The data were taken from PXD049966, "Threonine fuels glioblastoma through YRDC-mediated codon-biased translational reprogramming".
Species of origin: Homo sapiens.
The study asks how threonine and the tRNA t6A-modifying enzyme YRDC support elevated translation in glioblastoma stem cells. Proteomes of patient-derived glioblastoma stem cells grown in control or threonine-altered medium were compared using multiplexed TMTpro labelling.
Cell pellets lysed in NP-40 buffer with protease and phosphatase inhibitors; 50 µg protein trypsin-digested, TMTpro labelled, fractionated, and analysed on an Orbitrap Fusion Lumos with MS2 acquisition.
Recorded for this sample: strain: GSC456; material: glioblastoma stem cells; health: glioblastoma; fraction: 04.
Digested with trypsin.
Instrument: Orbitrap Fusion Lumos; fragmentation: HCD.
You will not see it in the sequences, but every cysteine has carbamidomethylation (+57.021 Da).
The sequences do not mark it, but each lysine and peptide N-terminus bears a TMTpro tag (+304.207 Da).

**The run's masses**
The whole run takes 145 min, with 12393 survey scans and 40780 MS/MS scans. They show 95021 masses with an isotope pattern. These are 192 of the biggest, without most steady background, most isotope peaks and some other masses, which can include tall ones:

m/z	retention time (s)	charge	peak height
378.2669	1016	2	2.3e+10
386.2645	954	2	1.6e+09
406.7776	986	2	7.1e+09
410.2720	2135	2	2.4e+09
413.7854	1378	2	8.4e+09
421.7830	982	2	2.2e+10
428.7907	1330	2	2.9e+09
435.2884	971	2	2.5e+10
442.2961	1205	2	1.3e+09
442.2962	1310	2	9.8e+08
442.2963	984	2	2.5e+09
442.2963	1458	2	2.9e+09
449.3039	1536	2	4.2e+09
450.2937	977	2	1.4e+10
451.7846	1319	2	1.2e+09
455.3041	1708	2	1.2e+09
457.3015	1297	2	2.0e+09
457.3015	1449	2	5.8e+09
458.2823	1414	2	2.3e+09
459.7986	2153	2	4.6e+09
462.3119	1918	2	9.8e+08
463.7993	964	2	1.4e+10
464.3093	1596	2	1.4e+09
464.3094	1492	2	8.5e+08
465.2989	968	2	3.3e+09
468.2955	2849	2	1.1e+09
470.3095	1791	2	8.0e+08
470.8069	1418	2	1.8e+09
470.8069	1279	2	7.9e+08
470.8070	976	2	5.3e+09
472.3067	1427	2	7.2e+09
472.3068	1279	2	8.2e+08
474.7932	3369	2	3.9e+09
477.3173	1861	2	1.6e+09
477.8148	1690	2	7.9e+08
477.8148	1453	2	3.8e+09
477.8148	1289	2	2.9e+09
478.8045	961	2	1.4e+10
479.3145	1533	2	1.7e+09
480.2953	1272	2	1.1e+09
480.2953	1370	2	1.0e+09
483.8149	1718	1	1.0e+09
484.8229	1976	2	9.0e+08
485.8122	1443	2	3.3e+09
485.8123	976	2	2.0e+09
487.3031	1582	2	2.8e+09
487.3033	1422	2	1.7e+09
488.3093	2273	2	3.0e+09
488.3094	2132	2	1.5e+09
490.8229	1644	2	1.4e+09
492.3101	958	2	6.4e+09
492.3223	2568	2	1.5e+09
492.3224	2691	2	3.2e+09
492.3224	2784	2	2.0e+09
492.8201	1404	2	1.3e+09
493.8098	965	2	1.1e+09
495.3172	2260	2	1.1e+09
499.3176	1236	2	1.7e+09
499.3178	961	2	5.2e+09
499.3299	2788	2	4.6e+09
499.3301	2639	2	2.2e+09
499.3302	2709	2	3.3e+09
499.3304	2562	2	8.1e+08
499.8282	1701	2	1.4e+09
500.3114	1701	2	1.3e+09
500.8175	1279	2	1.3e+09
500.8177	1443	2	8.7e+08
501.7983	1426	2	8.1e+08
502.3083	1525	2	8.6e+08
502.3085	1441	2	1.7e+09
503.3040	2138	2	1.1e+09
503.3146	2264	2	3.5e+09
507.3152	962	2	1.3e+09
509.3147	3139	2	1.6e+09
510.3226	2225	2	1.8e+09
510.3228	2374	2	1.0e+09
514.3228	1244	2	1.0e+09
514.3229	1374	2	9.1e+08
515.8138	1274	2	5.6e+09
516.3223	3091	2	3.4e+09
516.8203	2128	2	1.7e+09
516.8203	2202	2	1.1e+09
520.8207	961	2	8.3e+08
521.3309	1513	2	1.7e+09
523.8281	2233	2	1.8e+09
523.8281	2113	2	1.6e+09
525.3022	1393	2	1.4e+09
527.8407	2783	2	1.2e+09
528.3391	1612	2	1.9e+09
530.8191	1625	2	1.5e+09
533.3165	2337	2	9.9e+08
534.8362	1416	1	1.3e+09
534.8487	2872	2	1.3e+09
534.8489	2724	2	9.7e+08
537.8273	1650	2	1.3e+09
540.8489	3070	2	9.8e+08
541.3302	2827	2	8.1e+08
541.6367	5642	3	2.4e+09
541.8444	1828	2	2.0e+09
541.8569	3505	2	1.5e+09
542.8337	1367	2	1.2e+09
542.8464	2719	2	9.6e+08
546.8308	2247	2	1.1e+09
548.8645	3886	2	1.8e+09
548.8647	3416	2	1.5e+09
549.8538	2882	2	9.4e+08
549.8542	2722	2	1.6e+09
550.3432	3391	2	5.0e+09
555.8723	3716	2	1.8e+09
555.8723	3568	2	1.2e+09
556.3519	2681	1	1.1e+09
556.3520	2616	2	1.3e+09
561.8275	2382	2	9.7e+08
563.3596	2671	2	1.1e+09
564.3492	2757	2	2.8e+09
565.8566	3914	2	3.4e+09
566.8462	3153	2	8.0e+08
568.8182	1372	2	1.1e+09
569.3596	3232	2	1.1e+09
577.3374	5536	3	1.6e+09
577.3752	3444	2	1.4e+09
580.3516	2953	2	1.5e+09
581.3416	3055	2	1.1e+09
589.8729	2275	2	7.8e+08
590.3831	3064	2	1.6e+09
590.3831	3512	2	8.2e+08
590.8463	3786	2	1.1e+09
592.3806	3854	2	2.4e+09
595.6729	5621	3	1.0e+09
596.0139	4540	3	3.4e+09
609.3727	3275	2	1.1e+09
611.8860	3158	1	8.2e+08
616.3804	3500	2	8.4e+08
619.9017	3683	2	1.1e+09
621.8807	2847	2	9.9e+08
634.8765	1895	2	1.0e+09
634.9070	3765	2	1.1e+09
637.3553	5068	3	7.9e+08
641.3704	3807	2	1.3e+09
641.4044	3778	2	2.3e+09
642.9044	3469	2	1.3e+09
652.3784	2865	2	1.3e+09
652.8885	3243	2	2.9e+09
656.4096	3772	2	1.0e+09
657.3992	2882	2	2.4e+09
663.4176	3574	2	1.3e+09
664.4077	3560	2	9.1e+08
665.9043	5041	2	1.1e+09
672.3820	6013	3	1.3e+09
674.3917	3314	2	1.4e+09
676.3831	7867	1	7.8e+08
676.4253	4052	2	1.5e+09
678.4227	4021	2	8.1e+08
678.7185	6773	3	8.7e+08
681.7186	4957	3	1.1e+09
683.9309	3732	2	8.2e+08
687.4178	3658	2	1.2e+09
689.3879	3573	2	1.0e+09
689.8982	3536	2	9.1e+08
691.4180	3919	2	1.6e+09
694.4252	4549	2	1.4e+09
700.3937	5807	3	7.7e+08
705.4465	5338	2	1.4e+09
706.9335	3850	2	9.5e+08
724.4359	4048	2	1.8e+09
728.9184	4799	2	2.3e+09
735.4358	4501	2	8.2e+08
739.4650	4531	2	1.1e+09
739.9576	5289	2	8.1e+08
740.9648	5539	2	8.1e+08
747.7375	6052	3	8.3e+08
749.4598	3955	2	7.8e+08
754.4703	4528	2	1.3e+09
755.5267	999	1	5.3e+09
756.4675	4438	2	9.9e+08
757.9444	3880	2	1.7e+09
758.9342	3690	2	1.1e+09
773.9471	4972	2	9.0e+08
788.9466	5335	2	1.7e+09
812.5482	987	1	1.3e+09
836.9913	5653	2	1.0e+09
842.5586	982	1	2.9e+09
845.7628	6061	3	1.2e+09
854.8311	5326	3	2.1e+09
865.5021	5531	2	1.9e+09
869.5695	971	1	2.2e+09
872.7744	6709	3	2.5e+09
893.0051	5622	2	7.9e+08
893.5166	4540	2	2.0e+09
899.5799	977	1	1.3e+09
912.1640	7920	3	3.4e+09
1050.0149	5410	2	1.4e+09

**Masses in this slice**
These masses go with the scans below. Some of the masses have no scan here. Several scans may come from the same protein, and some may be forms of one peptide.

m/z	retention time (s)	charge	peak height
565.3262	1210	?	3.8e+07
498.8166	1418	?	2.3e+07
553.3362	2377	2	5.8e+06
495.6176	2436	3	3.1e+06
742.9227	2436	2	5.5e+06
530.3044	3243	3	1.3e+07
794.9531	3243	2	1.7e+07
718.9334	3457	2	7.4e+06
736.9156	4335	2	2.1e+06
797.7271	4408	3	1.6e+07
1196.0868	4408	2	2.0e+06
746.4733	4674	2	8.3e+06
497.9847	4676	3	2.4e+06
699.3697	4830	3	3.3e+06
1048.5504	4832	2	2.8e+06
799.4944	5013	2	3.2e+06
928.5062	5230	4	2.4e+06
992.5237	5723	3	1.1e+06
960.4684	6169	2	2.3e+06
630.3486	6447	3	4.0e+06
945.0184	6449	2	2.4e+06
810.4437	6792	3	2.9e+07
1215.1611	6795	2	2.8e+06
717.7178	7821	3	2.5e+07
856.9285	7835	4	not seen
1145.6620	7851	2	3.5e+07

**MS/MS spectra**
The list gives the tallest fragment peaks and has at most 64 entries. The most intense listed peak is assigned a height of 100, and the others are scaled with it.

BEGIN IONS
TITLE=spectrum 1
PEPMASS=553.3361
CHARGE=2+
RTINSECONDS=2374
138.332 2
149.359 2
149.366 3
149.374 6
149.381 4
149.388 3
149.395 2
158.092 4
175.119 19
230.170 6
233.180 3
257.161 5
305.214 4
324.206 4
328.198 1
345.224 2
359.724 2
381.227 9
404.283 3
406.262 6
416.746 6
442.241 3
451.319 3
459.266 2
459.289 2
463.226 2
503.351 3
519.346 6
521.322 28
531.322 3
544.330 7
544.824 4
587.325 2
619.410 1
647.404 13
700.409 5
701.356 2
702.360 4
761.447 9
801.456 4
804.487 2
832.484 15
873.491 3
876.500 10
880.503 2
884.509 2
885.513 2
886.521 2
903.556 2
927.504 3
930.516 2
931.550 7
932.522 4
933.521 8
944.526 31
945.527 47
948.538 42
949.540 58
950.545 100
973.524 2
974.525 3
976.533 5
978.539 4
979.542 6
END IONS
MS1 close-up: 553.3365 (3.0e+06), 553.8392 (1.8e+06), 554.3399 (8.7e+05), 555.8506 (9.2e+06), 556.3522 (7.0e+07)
ID: TLQNAVR
Confidence: 99%
Protein: Cleavage and polyadenylation specificity factor subunit 1 (CPSF1, Q10570)
Matched peaks:
y1	175.119
b5	832.484
b3	647.404
b4	761.447
precursor-H2O++	544.330
b6	931.550
b2	519.346
b1	406.262
y2-NH3	257.161
y6	700.409
precursor-NH3++	544.824
y1-NH3	158.092
tag ion	305.214
y4-NH3	442.241
y5	587.325
y3	345.224
a6	903.556
a5	804.487
y4	459.266
y3-NH3	328.198
a3	619.410

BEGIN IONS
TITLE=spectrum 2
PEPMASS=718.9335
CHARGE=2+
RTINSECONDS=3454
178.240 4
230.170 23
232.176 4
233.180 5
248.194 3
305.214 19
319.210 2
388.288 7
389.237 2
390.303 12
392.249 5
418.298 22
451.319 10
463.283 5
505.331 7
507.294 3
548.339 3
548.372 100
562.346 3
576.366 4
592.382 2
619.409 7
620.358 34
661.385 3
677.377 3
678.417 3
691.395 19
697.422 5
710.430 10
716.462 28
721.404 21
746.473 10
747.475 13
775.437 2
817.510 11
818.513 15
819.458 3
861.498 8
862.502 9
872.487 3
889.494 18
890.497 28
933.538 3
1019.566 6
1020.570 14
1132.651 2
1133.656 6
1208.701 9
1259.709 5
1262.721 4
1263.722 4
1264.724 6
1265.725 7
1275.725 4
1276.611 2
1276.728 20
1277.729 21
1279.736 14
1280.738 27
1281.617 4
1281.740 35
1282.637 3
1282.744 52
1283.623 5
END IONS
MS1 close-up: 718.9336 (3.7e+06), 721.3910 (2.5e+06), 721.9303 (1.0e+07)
ID: LSDTPAPK
Confidence: 99%
Protein: INO80 complex subunit E (INO80E, Q8NBZ0)
Matched peaks:
y2	548.372
b3	620.358
y4	716.462
b1	418.298
b4	721.404
tag ion	305.214
b6	889.494
a1	390.303
y5	817.510
y1	451.319
a6 iso1	862.502
a6	861.498
y3	619.409
b2	505.331
y7	1019.566

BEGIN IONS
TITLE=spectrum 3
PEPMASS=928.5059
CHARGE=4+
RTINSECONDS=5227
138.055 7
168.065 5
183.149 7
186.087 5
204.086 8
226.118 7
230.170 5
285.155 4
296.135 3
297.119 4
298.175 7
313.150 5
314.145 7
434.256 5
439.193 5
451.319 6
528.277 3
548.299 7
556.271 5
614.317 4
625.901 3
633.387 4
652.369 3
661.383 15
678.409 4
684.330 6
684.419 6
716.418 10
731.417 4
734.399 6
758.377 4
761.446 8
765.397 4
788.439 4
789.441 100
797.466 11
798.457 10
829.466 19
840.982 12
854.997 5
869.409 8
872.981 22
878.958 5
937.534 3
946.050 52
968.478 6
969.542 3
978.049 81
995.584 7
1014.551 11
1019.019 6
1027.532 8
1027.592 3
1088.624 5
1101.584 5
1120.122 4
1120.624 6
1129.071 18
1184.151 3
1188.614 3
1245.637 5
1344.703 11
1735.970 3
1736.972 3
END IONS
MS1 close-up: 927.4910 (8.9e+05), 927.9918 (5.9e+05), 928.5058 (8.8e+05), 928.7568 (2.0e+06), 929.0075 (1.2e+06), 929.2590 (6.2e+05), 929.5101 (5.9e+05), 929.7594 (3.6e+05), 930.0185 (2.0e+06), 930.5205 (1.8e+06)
ID: ENLQPQSSGVQGQVPISPEPLQRPEM[Oxidation]LK
Confidence: 99%
Protein: CUE domain-containing protein 2 (CUEDC2, Q9H467)
Matched peaks:
b4	789.441
y14++	978.049
y14-CH4SO++	946.050
y12++	872.981
y11++	829.466
b3	661.383
y12-CH4SO++	840.982
b6	1014.551
b10	1344.703
y11-CH4SO++	797.466
y9++	716.418
a4	761.446
internal PIS	298.175
internal QGQ	314.145
y15-CH4SO++	995.584
b2	548.299
internal QP	226.118
y9-CH4SO++	684.419
y17++ iso1	1120.624
y1	451.319
b7	1101.584
internal PQSSGV	556.271
internal PQS	313.150
b1	434.256
b9	1245.637
internal QG	186.087
internal GVQ	285.155
y17++	1120.122
a3	633.387
b8	1188.614
y14-NH3++	969.542
y14+++	652.369
y18++	1184.151
y15++	1027.592
y5	937.534

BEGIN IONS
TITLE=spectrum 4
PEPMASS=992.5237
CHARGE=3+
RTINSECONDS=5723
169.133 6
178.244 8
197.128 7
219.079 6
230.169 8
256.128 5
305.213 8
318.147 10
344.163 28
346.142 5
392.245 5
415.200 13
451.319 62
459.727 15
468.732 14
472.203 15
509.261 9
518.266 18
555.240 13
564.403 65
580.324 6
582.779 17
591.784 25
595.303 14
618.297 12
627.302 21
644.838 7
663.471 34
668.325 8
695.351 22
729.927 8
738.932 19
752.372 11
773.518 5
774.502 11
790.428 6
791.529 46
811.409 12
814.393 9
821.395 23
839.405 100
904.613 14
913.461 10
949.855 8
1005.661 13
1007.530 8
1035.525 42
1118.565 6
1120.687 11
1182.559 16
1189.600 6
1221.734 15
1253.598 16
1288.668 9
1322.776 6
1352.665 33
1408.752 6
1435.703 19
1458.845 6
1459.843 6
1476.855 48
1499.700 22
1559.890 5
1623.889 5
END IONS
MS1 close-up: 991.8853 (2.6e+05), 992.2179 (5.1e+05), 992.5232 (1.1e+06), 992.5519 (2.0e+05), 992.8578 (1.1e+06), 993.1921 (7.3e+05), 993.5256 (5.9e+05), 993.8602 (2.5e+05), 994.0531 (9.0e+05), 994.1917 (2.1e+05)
ID: STSDGSPVM[Oxidation]AVM[Oxidation]PGTTDTIQVLK
Confidence: 99%
Protein: Endoribonuclease Dicer (DICER1, Q9UPY3)
Matched peaks:
b6	839.405
y2	564.403
y1	451.319
y11	1476.855
y4	791.529
b8	1035.525
y3	663.471
b11	1352.665
internal PVM[Oxidation]	344.163
b6-H2O	821.395
b12	1499.700
b4	695.351
y11++	738.932
b12-CH4SO	1435.703
b9	1182.559
b10	1253.598
internal PGTTD	472.203
y8	1221.734
y5	904.613
y6	1005.661
internal PVM[Oxidation]A	415.200
a6	811.409
y7	1120.687
y4-NH3	774.502
b5	752.372
internal VM[Oxidation]A	318.147
b11-CH4SO	1288.668
tag ion	305.213
a8	1007.530
y11-H2O++	729.927
internal PV	197.128
internal M[Oxidation]A	219.079
y11-H2O iso1	1459.843
b9-CH4SO	1118.565
y11-H2O	1458.845
b3	580.324
y9	1322.776
internal PV-CO	169.133
b10-CH4SO	1189.600
b1	392.245
internal PGT	256.128
y4-H2O	773.518
y12	1623.889
y12-CH4SO	1559.890

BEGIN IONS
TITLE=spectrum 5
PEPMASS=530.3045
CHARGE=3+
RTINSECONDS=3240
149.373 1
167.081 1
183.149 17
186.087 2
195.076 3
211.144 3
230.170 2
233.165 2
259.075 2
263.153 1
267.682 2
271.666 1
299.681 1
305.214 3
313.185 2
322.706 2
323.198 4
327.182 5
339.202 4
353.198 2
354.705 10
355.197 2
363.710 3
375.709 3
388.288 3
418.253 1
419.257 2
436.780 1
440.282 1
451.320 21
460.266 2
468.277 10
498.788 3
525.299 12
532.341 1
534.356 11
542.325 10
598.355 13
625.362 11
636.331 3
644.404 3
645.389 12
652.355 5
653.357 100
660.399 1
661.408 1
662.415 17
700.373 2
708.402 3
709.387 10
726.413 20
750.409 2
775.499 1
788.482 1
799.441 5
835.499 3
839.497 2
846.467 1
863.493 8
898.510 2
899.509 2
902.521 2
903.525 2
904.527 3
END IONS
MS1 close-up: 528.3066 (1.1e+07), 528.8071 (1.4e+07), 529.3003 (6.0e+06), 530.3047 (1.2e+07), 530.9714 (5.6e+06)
ID: YGQPIQM[Oxidation]K
Confidence: 99%
Protein: Heat shock 70 kDa protein 4L (HSPA4L, O95757)
Matched peaks:
b3	653.357
y1	451.320
y3	726.413
internal PI-CO	183.149
y3-CH4SO	662.415
y2	598.355
b2	525.299
y2-CH4SO	534.356
a3	625.362
y3-NH3	709.387
b1	468.277
b5	863.493
internal QPI	339.202
y3-H2O	708.402
a5	835.499
tag ion	305.214
internal PI	211.144
y3++	363.710
b3-NH3	636.331
y2-CH4SO++	267.682
y5-NH3++	460.266
internal GQ	186.087
y3-NH3++	355.197
y4	839.497
b4	750.409
y2++	299.681
y4-CH4SO	775.499
a1	440.282
b5-NH3	846.467

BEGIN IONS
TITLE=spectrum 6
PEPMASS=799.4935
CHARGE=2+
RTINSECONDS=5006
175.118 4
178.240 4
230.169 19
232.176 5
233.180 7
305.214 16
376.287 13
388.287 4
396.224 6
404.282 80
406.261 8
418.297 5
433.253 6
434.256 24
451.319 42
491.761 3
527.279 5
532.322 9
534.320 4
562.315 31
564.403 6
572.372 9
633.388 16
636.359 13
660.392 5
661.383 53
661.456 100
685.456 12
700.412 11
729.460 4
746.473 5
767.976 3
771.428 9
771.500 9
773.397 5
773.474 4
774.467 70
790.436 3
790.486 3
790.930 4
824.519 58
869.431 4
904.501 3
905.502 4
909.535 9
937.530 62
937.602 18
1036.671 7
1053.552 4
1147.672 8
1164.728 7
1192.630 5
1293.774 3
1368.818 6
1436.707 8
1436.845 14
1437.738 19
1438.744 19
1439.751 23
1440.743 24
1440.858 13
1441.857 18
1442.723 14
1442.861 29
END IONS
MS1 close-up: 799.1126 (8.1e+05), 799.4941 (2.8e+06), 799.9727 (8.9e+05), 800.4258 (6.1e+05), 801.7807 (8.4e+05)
ID: EQVIYPLK
Confidence: 99%
Protein: Lysosomal cobalamin transporter ABCD4 (ABCD4, O14678)
Matched peaks:
y3	661.456
b4	774.467
b5	937.530
y4	824.519
b3	661.383
y1	451.319
b2	562.315
b1	434.256
y5	937.602
a3	633.388
tag ion	305.214
a5	909.535
b7	1147.672
a1	406.261
y6	1036.671
y7	1164.728
y2	564.403
a4	746.473
a2	534.320
precursor-H2O++	790.486

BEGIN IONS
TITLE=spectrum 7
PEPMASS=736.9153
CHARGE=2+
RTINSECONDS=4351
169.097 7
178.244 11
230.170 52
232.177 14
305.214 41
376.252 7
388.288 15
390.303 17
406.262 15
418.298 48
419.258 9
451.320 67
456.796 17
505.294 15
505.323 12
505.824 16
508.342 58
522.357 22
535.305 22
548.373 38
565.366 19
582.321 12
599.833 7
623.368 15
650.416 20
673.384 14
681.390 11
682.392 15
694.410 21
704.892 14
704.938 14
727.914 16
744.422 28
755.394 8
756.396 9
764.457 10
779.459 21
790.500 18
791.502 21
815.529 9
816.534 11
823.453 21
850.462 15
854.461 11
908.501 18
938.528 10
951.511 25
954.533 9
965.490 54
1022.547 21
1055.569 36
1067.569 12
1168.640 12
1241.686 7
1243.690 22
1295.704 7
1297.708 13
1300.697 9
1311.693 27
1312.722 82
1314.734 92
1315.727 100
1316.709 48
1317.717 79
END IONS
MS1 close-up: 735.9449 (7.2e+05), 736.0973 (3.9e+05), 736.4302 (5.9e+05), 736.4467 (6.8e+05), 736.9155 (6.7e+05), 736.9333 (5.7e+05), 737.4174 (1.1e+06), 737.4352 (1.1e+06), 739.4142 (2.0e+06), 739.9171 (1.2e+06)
ID: TEW[Oxidation]LDGK
Confidence: 60%
Protein: Peptidyl-prolyl cis-trans isomerase A (PPIA, P62937) (or a close relative), if the peptide is right
Matched peaks:
y1	451.320
y2	508.342
b5	965.490
tag ion	305.214
b2	535.305
precursor-H2O++	727.914
b1	406.262
y3	623.368
b4	850.462
y6	1067.569
y5	938.528

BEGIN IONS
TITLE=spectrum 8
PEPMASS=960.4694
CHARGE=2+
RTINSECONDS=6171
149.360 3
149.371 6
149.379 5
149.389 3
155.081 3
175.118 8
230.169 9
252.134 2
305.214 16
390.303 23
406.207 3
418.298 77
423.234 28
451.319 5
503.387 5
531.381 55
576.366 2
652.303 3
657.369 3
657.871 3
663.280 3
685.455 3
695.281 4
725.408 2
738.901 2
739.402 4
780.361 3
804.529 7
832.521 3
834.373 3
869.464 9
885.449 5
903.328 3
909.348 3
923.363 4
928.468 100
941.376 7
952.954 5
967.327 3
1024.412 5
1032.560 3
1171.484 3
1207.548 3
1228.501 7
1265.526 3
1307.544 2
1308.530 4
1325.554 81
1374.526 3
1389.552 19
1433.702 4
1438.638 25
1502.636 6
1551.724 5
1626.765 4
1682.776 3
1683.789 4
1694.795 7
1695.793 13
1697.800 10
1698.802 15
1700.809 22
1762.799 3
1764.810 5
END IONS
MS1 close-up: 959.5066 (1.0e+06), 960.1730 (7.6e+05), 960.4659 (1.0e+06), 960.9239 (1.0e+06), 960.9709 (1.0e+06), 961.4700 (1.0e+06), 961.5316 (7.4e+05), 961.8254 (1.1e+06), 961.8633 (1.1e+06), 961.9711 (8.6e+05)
ID: IIPGFM[Oxidation]CQ[Deamidated]GGDFTR
Confidence: 98%
Protein: Peptidyl-prolyl cis-trans isomerase A (PPIA, P62937) (or a close relative)
Matched peaks:
precursor-CH4SO++	928.468
y12-CH4SO	1325.554
b1	418.298
b2	531.381
y3	423.234
y13-CH4SO	1438.638
a1	390.303
y12	1389.552
tag ion	305.214
y1	175.118
y8	941.376
y11-CH4SO	1228.501
a5	804.529
y13	1502.636
a2	503.387
y9-CH4SO	1024.412
y12++	695.281
b12-H2O	1626.765
y8-H2O	923.363
b11-CH4SO	1433.702
y12-CH4SO++	663.280
y10-CH4SO	1171.484
y3-NH3	406.207
y6	652.303
b4	685.455
b5	832.521

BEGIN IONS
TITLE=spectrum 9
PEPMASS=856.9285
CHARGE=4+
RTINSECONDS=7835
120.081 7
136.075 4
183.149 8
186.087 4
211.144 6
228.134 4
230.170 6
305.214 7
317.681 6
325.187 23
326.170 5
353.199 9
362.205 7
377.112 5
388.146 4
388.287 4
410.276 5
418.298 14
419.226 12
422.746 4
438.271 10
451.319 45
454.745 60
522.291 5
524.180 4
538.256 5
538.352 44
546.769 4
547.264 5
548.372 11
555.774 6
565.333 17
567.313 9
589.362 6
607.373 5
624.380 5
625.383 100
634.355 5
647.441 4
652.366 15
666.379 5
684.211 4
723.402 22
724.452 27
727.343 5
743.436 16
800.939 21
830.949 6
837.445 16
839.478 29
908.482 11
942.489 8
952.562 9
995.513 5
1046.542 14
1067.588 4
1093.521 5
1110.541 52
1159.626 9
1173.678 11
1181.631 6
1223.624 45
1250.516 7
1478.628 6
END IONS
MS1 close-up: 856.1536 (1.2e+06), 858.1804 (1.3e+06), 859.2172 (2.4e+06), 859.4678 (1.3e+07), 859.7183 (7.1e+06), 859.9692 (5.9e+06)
ID: LM[Oxidation]SANASDLPLNIECFM[Oxidation]NDLDVSSK
Confidence: 99%
Protein: Heat shock 70 kDa protein 4L (HSPA4L, O95757)
Matched peaks:
y3	625.383
b8	1110.541
b9	1223.624
y1	451.319
y2	538.352
y5	839.478
y4	724.452
internal PLN	325.187
b4	723.402
b2	565.333
b5	837.445
b3	652.366
b8-CH4SO	1046.542
b1	418.298
b6	908.482
internal LPLN	438.271
internal PLNIE	567.313
b9-CH4SO	1159.626
y6	952.562
internal LP-CO	183.149
tag ion	305.214
immonium F	120.081
internal LP	211.144
y8	1181.631
b8-NH3	1093.521
internal DLP	326.170
internal M[Oxidation]ND	377.112
internal PLNIEC	727.343
y3-H2O	607.373
b7	995.513
b3-H2O	634.355
internal LN	228.134
internal FM[Oxidation]ND	524.180
y7	1067.588
internal NASD	388.146
internal AN	186.087

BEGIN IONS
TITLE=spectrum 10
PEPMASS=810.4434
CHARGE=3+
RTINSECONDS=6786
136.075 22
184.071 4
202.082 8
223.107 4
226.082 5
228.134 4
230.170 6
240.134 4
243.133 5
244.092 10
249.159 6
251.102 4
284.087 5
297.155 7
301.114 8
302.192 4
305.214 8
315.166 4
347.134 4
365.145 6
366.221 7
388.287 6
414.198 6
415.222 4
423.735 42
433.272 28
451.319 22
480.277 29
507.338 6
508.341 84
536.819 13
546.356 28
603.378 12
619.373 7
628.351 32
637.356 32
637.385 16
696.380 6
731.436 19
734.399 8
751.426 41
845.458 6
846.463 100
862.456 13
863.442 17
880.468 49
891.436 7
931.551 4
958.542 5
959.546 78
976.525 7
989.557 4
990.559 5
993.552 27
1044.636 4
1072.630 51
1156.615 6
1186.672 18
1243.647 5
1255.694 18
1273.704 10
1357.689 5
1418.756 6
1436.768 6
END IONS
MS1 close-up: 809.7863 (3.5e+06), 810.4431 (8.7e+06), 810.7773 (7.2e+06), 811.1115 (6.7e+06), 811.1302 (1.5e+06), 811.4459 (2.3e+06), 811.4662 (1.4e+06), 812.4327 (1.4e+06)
ID: QLGQDLLNSYIENEGK
Confidence: 99%
Protein: Heat shock 70 kDa protein 4L (HSPA4L, O95757)
Matched peaks:
b5	846.463
y2	508.341
b6	959.546
b7	1072.630
y5	880.468
y4	751.426
b1	433.272
b2	546.356
y6	993.552
y1	451.319
immonium Y	136.075
b4	731.436
b8	1186.672
b9-H2O	1255.694
y5-NH3	863.442
y3	637.385
y5-H2O	862.456
b3	603.378
b9	1273.704
internal QD	244.092
y4-NH3	734.399
internal NS	202.082
tag ion	305.214
internal GQD	301.114
y6-NH3	976.525
internal LNS-H2O	297.155
y3-H2O	619.373
internal LGQD	414.198
b10-H2O	1418.756
internal NSY	365.145
y7	1156.615
b10	1436.768
y8	1243.647
y9	1357.689
internal IE	243.133
internal LN	228.134
internal LNS	315.166
a6	931.551
internal NSY-H2O	347.134
a7	1044.636
internal SY	251.102
internal SY-CO	223.107
internal NS-H2O	184.071

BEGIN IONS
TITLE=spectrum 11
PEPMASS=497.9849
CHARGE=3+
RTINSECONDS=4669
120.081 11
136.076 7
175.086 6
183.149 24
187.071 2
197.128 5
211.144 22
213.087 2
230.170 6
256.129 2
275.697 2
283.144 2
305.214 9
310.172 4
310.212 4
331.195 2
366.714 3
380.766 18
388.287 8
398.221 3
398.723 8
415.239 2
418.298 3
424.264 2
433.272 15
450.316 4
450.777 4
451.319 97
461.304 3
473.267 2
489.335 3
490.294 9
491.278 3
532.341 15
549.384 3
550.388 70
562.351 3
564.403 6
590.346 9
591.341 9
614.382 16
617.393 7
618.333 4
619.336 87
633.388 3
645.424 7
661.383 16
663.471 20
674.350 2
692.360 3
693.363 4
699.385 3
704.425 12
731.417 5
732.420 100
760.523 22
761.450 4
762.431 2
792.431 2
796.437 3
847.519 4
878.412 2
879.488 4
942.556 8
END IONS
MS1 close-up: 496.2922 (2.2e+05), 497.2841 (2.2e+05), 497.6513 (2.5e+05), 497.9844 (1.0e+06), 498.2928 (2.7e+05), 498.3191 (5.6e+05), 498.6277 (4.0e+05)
ID: QGELPLVK
Confidence: 99%
Protein: Cleavage and polyadenylation specificity factor subunit 1 (CPSF1, Q10570)
Matched peaks:
b4	732.420
y1	451.319
b3	619.336
y2	550.388
internal LP-CO	183.149
y4	760.523
internal LP	211.144
y3	663.471
y4++	380.766
b1	433.272
a4	704.425
b2	490.294
tag ion	305.214
a3	591.341
b6	942.556
internal PLV	310.212
internal GE	187.071
b2-NH3	473.267
y2++	275.697

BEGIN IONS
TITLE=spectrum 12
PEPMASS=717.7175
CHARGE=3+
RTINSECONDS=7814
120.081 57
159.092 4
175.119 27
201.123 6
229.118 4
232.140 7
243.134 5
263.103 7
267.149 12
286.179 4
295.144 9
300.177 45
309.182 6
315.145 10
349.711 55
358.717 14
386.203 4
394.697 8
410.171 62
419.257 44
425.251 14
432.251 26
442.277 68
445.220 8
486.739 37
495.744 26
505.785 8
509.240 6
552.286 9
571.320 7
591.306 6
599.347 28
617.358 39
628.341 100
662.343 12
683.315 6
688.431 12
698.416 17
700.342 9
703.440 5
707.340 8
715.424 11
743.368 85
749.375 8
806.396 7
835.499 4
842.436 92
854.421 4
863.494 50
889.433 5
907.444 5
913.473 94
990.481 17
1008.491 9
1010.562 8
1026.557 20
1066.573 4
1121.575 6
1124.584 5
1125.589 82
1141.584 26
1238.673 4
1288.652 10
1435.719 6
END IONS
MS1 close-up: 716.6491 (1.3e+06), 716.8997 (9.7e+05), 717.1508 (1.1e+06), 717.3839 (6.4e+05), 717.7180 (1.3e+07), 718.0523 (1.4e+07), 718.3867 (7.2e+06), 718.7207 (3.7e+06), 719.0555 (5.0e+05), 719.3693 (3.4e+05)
ID: NPTVFFDIAVDGEPLGR
Confidence: 99%
Protein: Peptidyl-prolyl cis-trans isomerase A (PPIA, P62937)
Matched peaks:
y6	628.341
y9	913.473
y8	842.436
y7	743.368
b7	1125.589
y4	442.277
internal FFD	410.171
immonium F	120.081
b5	863.494
b1	419.257
b3	617.358
b3-H2O	599.347
y1	175.119
y11	1141.584
y10	1026.557
b4-H2O	698.416
y4-NH3	425.251
internal FF-CO	267.149
y12	1288.652
internal FF	295.144
b6	1010.562
internal PTVFFD	707.340
y5	571.320
internal FD	263.103
y2	232.140
y13	1435.719
internal VFFD	509.240
internal TV	201.123
internal DI	229.118
b8	1238.673
a5	835.499

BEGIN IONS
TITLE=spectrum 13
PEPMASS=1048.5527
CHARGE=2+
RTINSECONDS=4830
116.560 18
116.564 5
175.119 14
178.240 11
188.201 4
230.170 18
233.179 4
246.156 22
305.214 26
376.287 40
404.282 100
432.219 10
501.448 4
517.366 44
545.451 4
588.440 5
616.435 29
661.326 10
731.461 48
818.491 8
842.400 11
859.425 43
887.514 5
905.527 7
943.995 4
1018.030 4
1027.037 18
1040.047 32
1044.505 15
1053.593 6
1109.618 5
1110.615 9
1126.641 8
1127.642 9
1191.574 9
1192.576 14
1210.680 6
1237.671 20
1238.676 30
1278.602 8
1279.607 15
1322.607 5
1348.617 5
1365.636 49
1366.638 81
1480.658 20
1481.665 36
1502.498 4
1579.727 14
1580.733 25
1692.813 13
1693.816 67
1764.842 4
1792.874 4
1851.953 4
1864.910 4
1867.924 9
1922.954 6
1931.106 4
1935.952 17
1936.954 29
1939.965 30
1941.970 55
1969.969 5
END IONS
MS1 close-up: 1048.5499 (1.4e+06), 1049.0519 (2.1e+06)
ID: VLVDSSFGQPTTQGEAR
Confidence: 99%
Protein: Cleavage and polyadenylation specificity factor subunit 1 (CPSF1, Q10570)
Matched peaks:
b1	404.282
y13 iso1	1366.638
y13	1365.636
b4	731.461
b2	517.366
y8	859.425
a1	376.287
b9 iso1	1238.676
b3	616.435
tag ion	305.214
y15 iso1	1580.733
y2	246.156
b9	1237.671
y14	1480.658
y10	1044.505
y15	1579.727
y1	175.119
y16	1692.813
y8-NH3	842.400
y4	432.219
y6	661.326
y11	1191.574
y12	1278.602
b5	818.491
b6	905.527
a3	588.440
b8	1109.618
b6-H2O	887.514
y13-NH3	1348.617

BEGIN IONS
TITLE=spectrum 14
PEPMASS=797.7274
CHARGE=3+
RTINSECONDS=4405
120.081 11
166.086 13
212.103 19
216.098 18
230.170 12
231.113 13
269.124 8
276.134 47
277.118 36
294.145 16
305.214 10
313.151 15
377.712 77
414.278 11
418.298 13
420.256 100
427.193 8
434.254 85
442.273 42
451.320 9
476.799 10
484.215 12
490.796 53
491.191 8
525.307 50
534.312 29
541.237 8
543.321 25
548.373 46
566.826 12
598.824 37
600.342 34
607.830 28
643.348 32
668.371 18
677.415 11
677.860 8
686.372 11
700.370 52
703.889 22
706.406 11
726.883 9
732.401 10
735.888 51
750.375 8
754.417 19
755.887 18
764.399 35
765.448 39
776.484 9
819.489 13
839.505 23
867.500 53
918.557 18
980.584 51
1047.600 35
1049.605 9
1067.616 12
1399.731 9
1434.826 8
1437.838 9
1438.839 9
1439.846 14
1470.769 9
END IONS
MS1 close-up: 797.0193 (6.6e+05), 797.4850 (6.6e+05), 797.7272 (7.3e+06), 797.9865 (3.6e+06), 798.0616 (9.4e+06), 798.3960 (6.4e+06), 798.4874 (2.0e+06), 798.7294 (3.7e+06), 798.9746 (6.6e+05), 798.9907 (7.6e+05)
ID: HTGPGILSM[Oxidation]ANAGPNTNGSQF
Confidence: 99%
Protein: Peptidyl-prolyl cis-trans isomerase A (PPIA, P62937)
Matched peaks:
b6++	434.254
b5++	377.712
b7++	490.796
b6	867.500
b11++	700.370
b12++	735.888
b7	980.584
b2-H2O	525.307
y2-H2O	276.134
b1	442.273
b9-H2O++	598.824
y2-NH3	277.118
b13++	764.399
b3	600.342
b10++	643.348
b8++	534.312
b9++	607.830
b2	543.321
a6	839.505
b5	754.417
internal PN	212.103
b13-NH3++	755.887
internal NT	216.098
y2	294.145
internal PNT	313.151
y1	166.086
internal PNTNG	484.215
b8	1067.616
immonium F	120.081
a1	414.278
tag ion	305.214
b12	1470.769
b8-H2O	1049.605
b12-H2O++	726.883
b11	1399.731
internal GPN	269.124
internal PNTN	427.193

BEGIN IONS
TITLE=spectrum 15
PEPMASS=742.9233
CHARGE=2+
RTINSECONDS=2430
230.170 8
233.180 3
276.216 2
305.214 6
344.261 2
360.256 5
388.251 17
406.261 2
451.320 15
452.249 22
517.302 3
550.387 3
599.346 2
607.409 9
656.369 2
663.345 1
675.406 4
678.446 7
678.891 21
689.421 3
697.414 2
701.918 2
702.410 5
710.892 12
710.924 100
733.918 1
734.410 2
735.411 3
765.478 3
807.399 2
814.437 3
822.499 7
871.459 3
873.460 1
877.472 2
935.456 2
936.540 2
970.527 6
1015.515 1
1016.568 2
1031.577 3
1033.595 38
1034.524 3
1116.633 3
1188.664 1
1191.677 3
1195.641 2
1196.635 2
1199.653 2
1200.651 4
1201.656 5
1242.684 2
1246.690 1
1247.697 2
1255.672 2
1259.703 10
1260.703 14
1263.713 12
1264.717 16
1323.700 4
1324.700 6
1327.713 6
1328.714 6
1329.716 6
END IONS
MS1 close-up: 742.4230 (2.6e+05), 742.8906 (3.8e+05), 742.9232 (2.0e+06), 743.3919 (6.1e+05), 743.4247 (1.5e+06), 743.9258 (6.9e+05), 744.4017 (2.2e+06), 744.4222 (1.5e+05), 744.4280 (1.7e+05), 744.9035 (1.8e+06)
ID: M[Oxidation]PNGSAGVK
Confidence: 99%
Protein: Heat shock 70 kDa protein 4L (HSPA4L, O95757)
Matched peaks:
precursor-CH4SO++	710.924
y8	1033.595
b1	452.249
y1	451.320
y3	607.409
y4	678.446
y6	822.499
b8-CH4SO	970.527
tag ion	305.214
b6-CH4SO	814.437
y5	765.478
b8	1034.524
b7-CH4SO	871.459
y8++	517.302
y2	550.387
b3-CH4SO	599.346
precursor-NH3++	734.410
y8-NH3	1016.568
y7	936.540
b4-CH4SO	656.369
b7	935.456
b5	807.399
precursor-H2O++	733.918
b3	663.345

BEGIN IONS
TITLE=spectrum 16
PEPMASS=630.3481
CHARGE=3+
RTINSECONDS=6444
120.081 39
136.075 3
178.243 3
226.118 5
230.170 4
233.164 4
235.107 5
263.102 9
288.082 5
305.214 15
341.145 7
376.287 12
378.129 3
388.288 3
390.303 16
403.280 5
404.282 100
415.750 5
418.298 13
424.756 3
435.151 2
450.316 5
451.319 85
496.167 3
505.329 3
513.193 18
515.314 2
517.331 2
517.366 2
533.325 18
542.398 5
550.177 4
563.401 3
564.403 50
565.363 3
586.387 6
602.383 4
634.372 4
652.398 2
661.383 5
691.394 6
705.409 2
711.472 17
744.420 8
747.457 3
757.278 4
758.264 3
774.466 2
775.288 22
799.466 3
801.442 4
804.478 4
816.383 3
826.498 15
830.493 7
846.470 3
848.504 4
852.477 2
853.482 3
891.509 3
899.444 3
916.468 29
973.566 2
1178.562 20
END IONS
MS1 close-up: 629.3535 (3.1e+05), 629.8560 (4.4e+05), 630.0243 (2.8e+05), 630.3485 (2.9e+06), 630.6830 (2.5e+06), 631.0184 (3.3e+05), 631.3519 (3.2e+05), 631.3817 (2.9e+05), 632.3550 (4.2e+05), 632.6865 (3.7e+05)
ID: VPQDGDFDFLK
Confidence: 99%
Protein: Serine/threonine-protein kinase 3 (STK3, Q13188)
Matched peaks:
b1	404.282
y1	451.319
y2	564.403
immonium F	120.081
b6	916.468
b8	1178.562
internal PQDGD	513.193
y3	711.472
y4	826.498
tag ion	305.214
a1	376.287
internal DF	263.102
b4	744.420
internal PQD	341.145
internal DF-CO	235.107
internal PQ	226.118
internal DGD	288.082
b5	801.442
internal DFD	378.129
b6-NH3	899.444
internal DGDF	435.151
y5	973.566

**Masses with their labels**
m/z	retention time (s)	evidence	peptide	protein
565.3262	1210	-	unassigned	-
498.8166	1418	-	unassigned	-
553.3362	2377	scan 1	TLQNAVR	CPSF1
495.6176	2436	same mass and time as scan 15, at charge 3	M[Oxidation]PNGSAGVK	HSPA4L
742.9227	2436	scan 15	M[Oxidation]PNGSAGVK	HSPA4L
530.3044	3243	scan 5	YGQPIQM[Oxidation]K	HSPA4L
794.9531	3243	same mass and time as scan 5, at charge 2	YGQPIQM[Oxidation]K	HSPA4L
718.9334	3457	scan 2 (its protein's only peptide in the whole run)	LSDTPAPK	INO80E (rests on one peptide)
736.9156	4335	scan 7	TEW[Oxidation]LDGK (uncertain)	PPIA (or a close relative), if the peptide is right
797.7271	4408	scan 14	HTGPGILSM[Oxidation]ANAGPNTNGSQF	PPIA
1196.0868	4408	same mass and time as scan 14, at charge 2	HTGPGILSM[Oxidation]ANAGPNTNGSQF	PPIA
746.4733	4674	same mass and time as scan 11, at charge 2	QGELPLVK	CPSF1
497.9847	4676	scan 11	QGELPLVK	CPSF1
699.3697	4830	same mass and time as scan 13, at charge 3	VLVDSSFGQPTTQGEAR	CPSF1
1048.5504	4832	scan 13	VLVDSSFGQPTTQGEAR	CPSF1
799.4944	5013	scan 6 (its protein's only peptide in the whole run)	EQVIYPLK	ABCD4 (rests on one peptide)
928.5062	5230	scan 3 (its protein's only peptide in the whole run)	ENLQPQSSGVQGQVPISPEPLQRPEM[Oxidation]LK	CUEDC2 (rests on one peptide)
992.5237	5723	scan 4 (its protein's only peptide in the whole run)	STSDGSPVM[Oxidation]AVM[Oxidation]PGTTDTIQVLK	DICER1 (rests on one peptide)
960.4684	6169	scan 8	IIPGFM[Oxidation]CQ[Deamidated]GGDFTR	PPIA (or a close relative)
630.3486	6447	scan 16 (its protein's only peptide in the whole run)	VPQDGDFDFLK	STK3 (rests on one peptide)
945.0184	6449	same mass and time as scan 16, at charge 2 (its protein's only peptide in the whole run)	VPQDGDFDFLK	STK3 (rests on one peptide)
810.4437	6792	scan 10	QLGQDLLNSYIENEGK	HSPA4L
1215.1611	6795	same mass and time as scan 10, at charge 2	QLGQDLLNSYIENEGK	HSPA4L
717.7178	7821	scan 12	NPTVFFDIAVDGEPLGR	PPIA
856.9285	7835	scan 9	LM[Oxidation]SANASDLPLNIECFM[Oxidation]NDLDVSSK	HSPA4L
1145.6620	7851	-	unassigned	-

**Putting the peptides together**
- Scans 1, 11 and 13: 3 peptides of Cleavage and polyadenylation specificity factor subunit 1 (CPSF1, Q10570). These scans cover residues 817-833, 840-847 and 1390-1396 of its 1443 residues.
- Scans 5, 9, 10 and 15: 4 peptides of Heat shock 70 kDa protein 4L (HSPA4L, O95757). These scans cover residues 94-102, 276-300, 591-606 and 684-691 of its 839 residues.
- Scans 8, 12 and 14: 3 peptides of Peptidyl-prolyl cis-trans isomerase A (PPIA, P62937). These scans cover residues 3-19, 56-69 and 92-112 of its 165 residues. 1 of the peptides could also come from a close relative. Scan 7 may belong here too.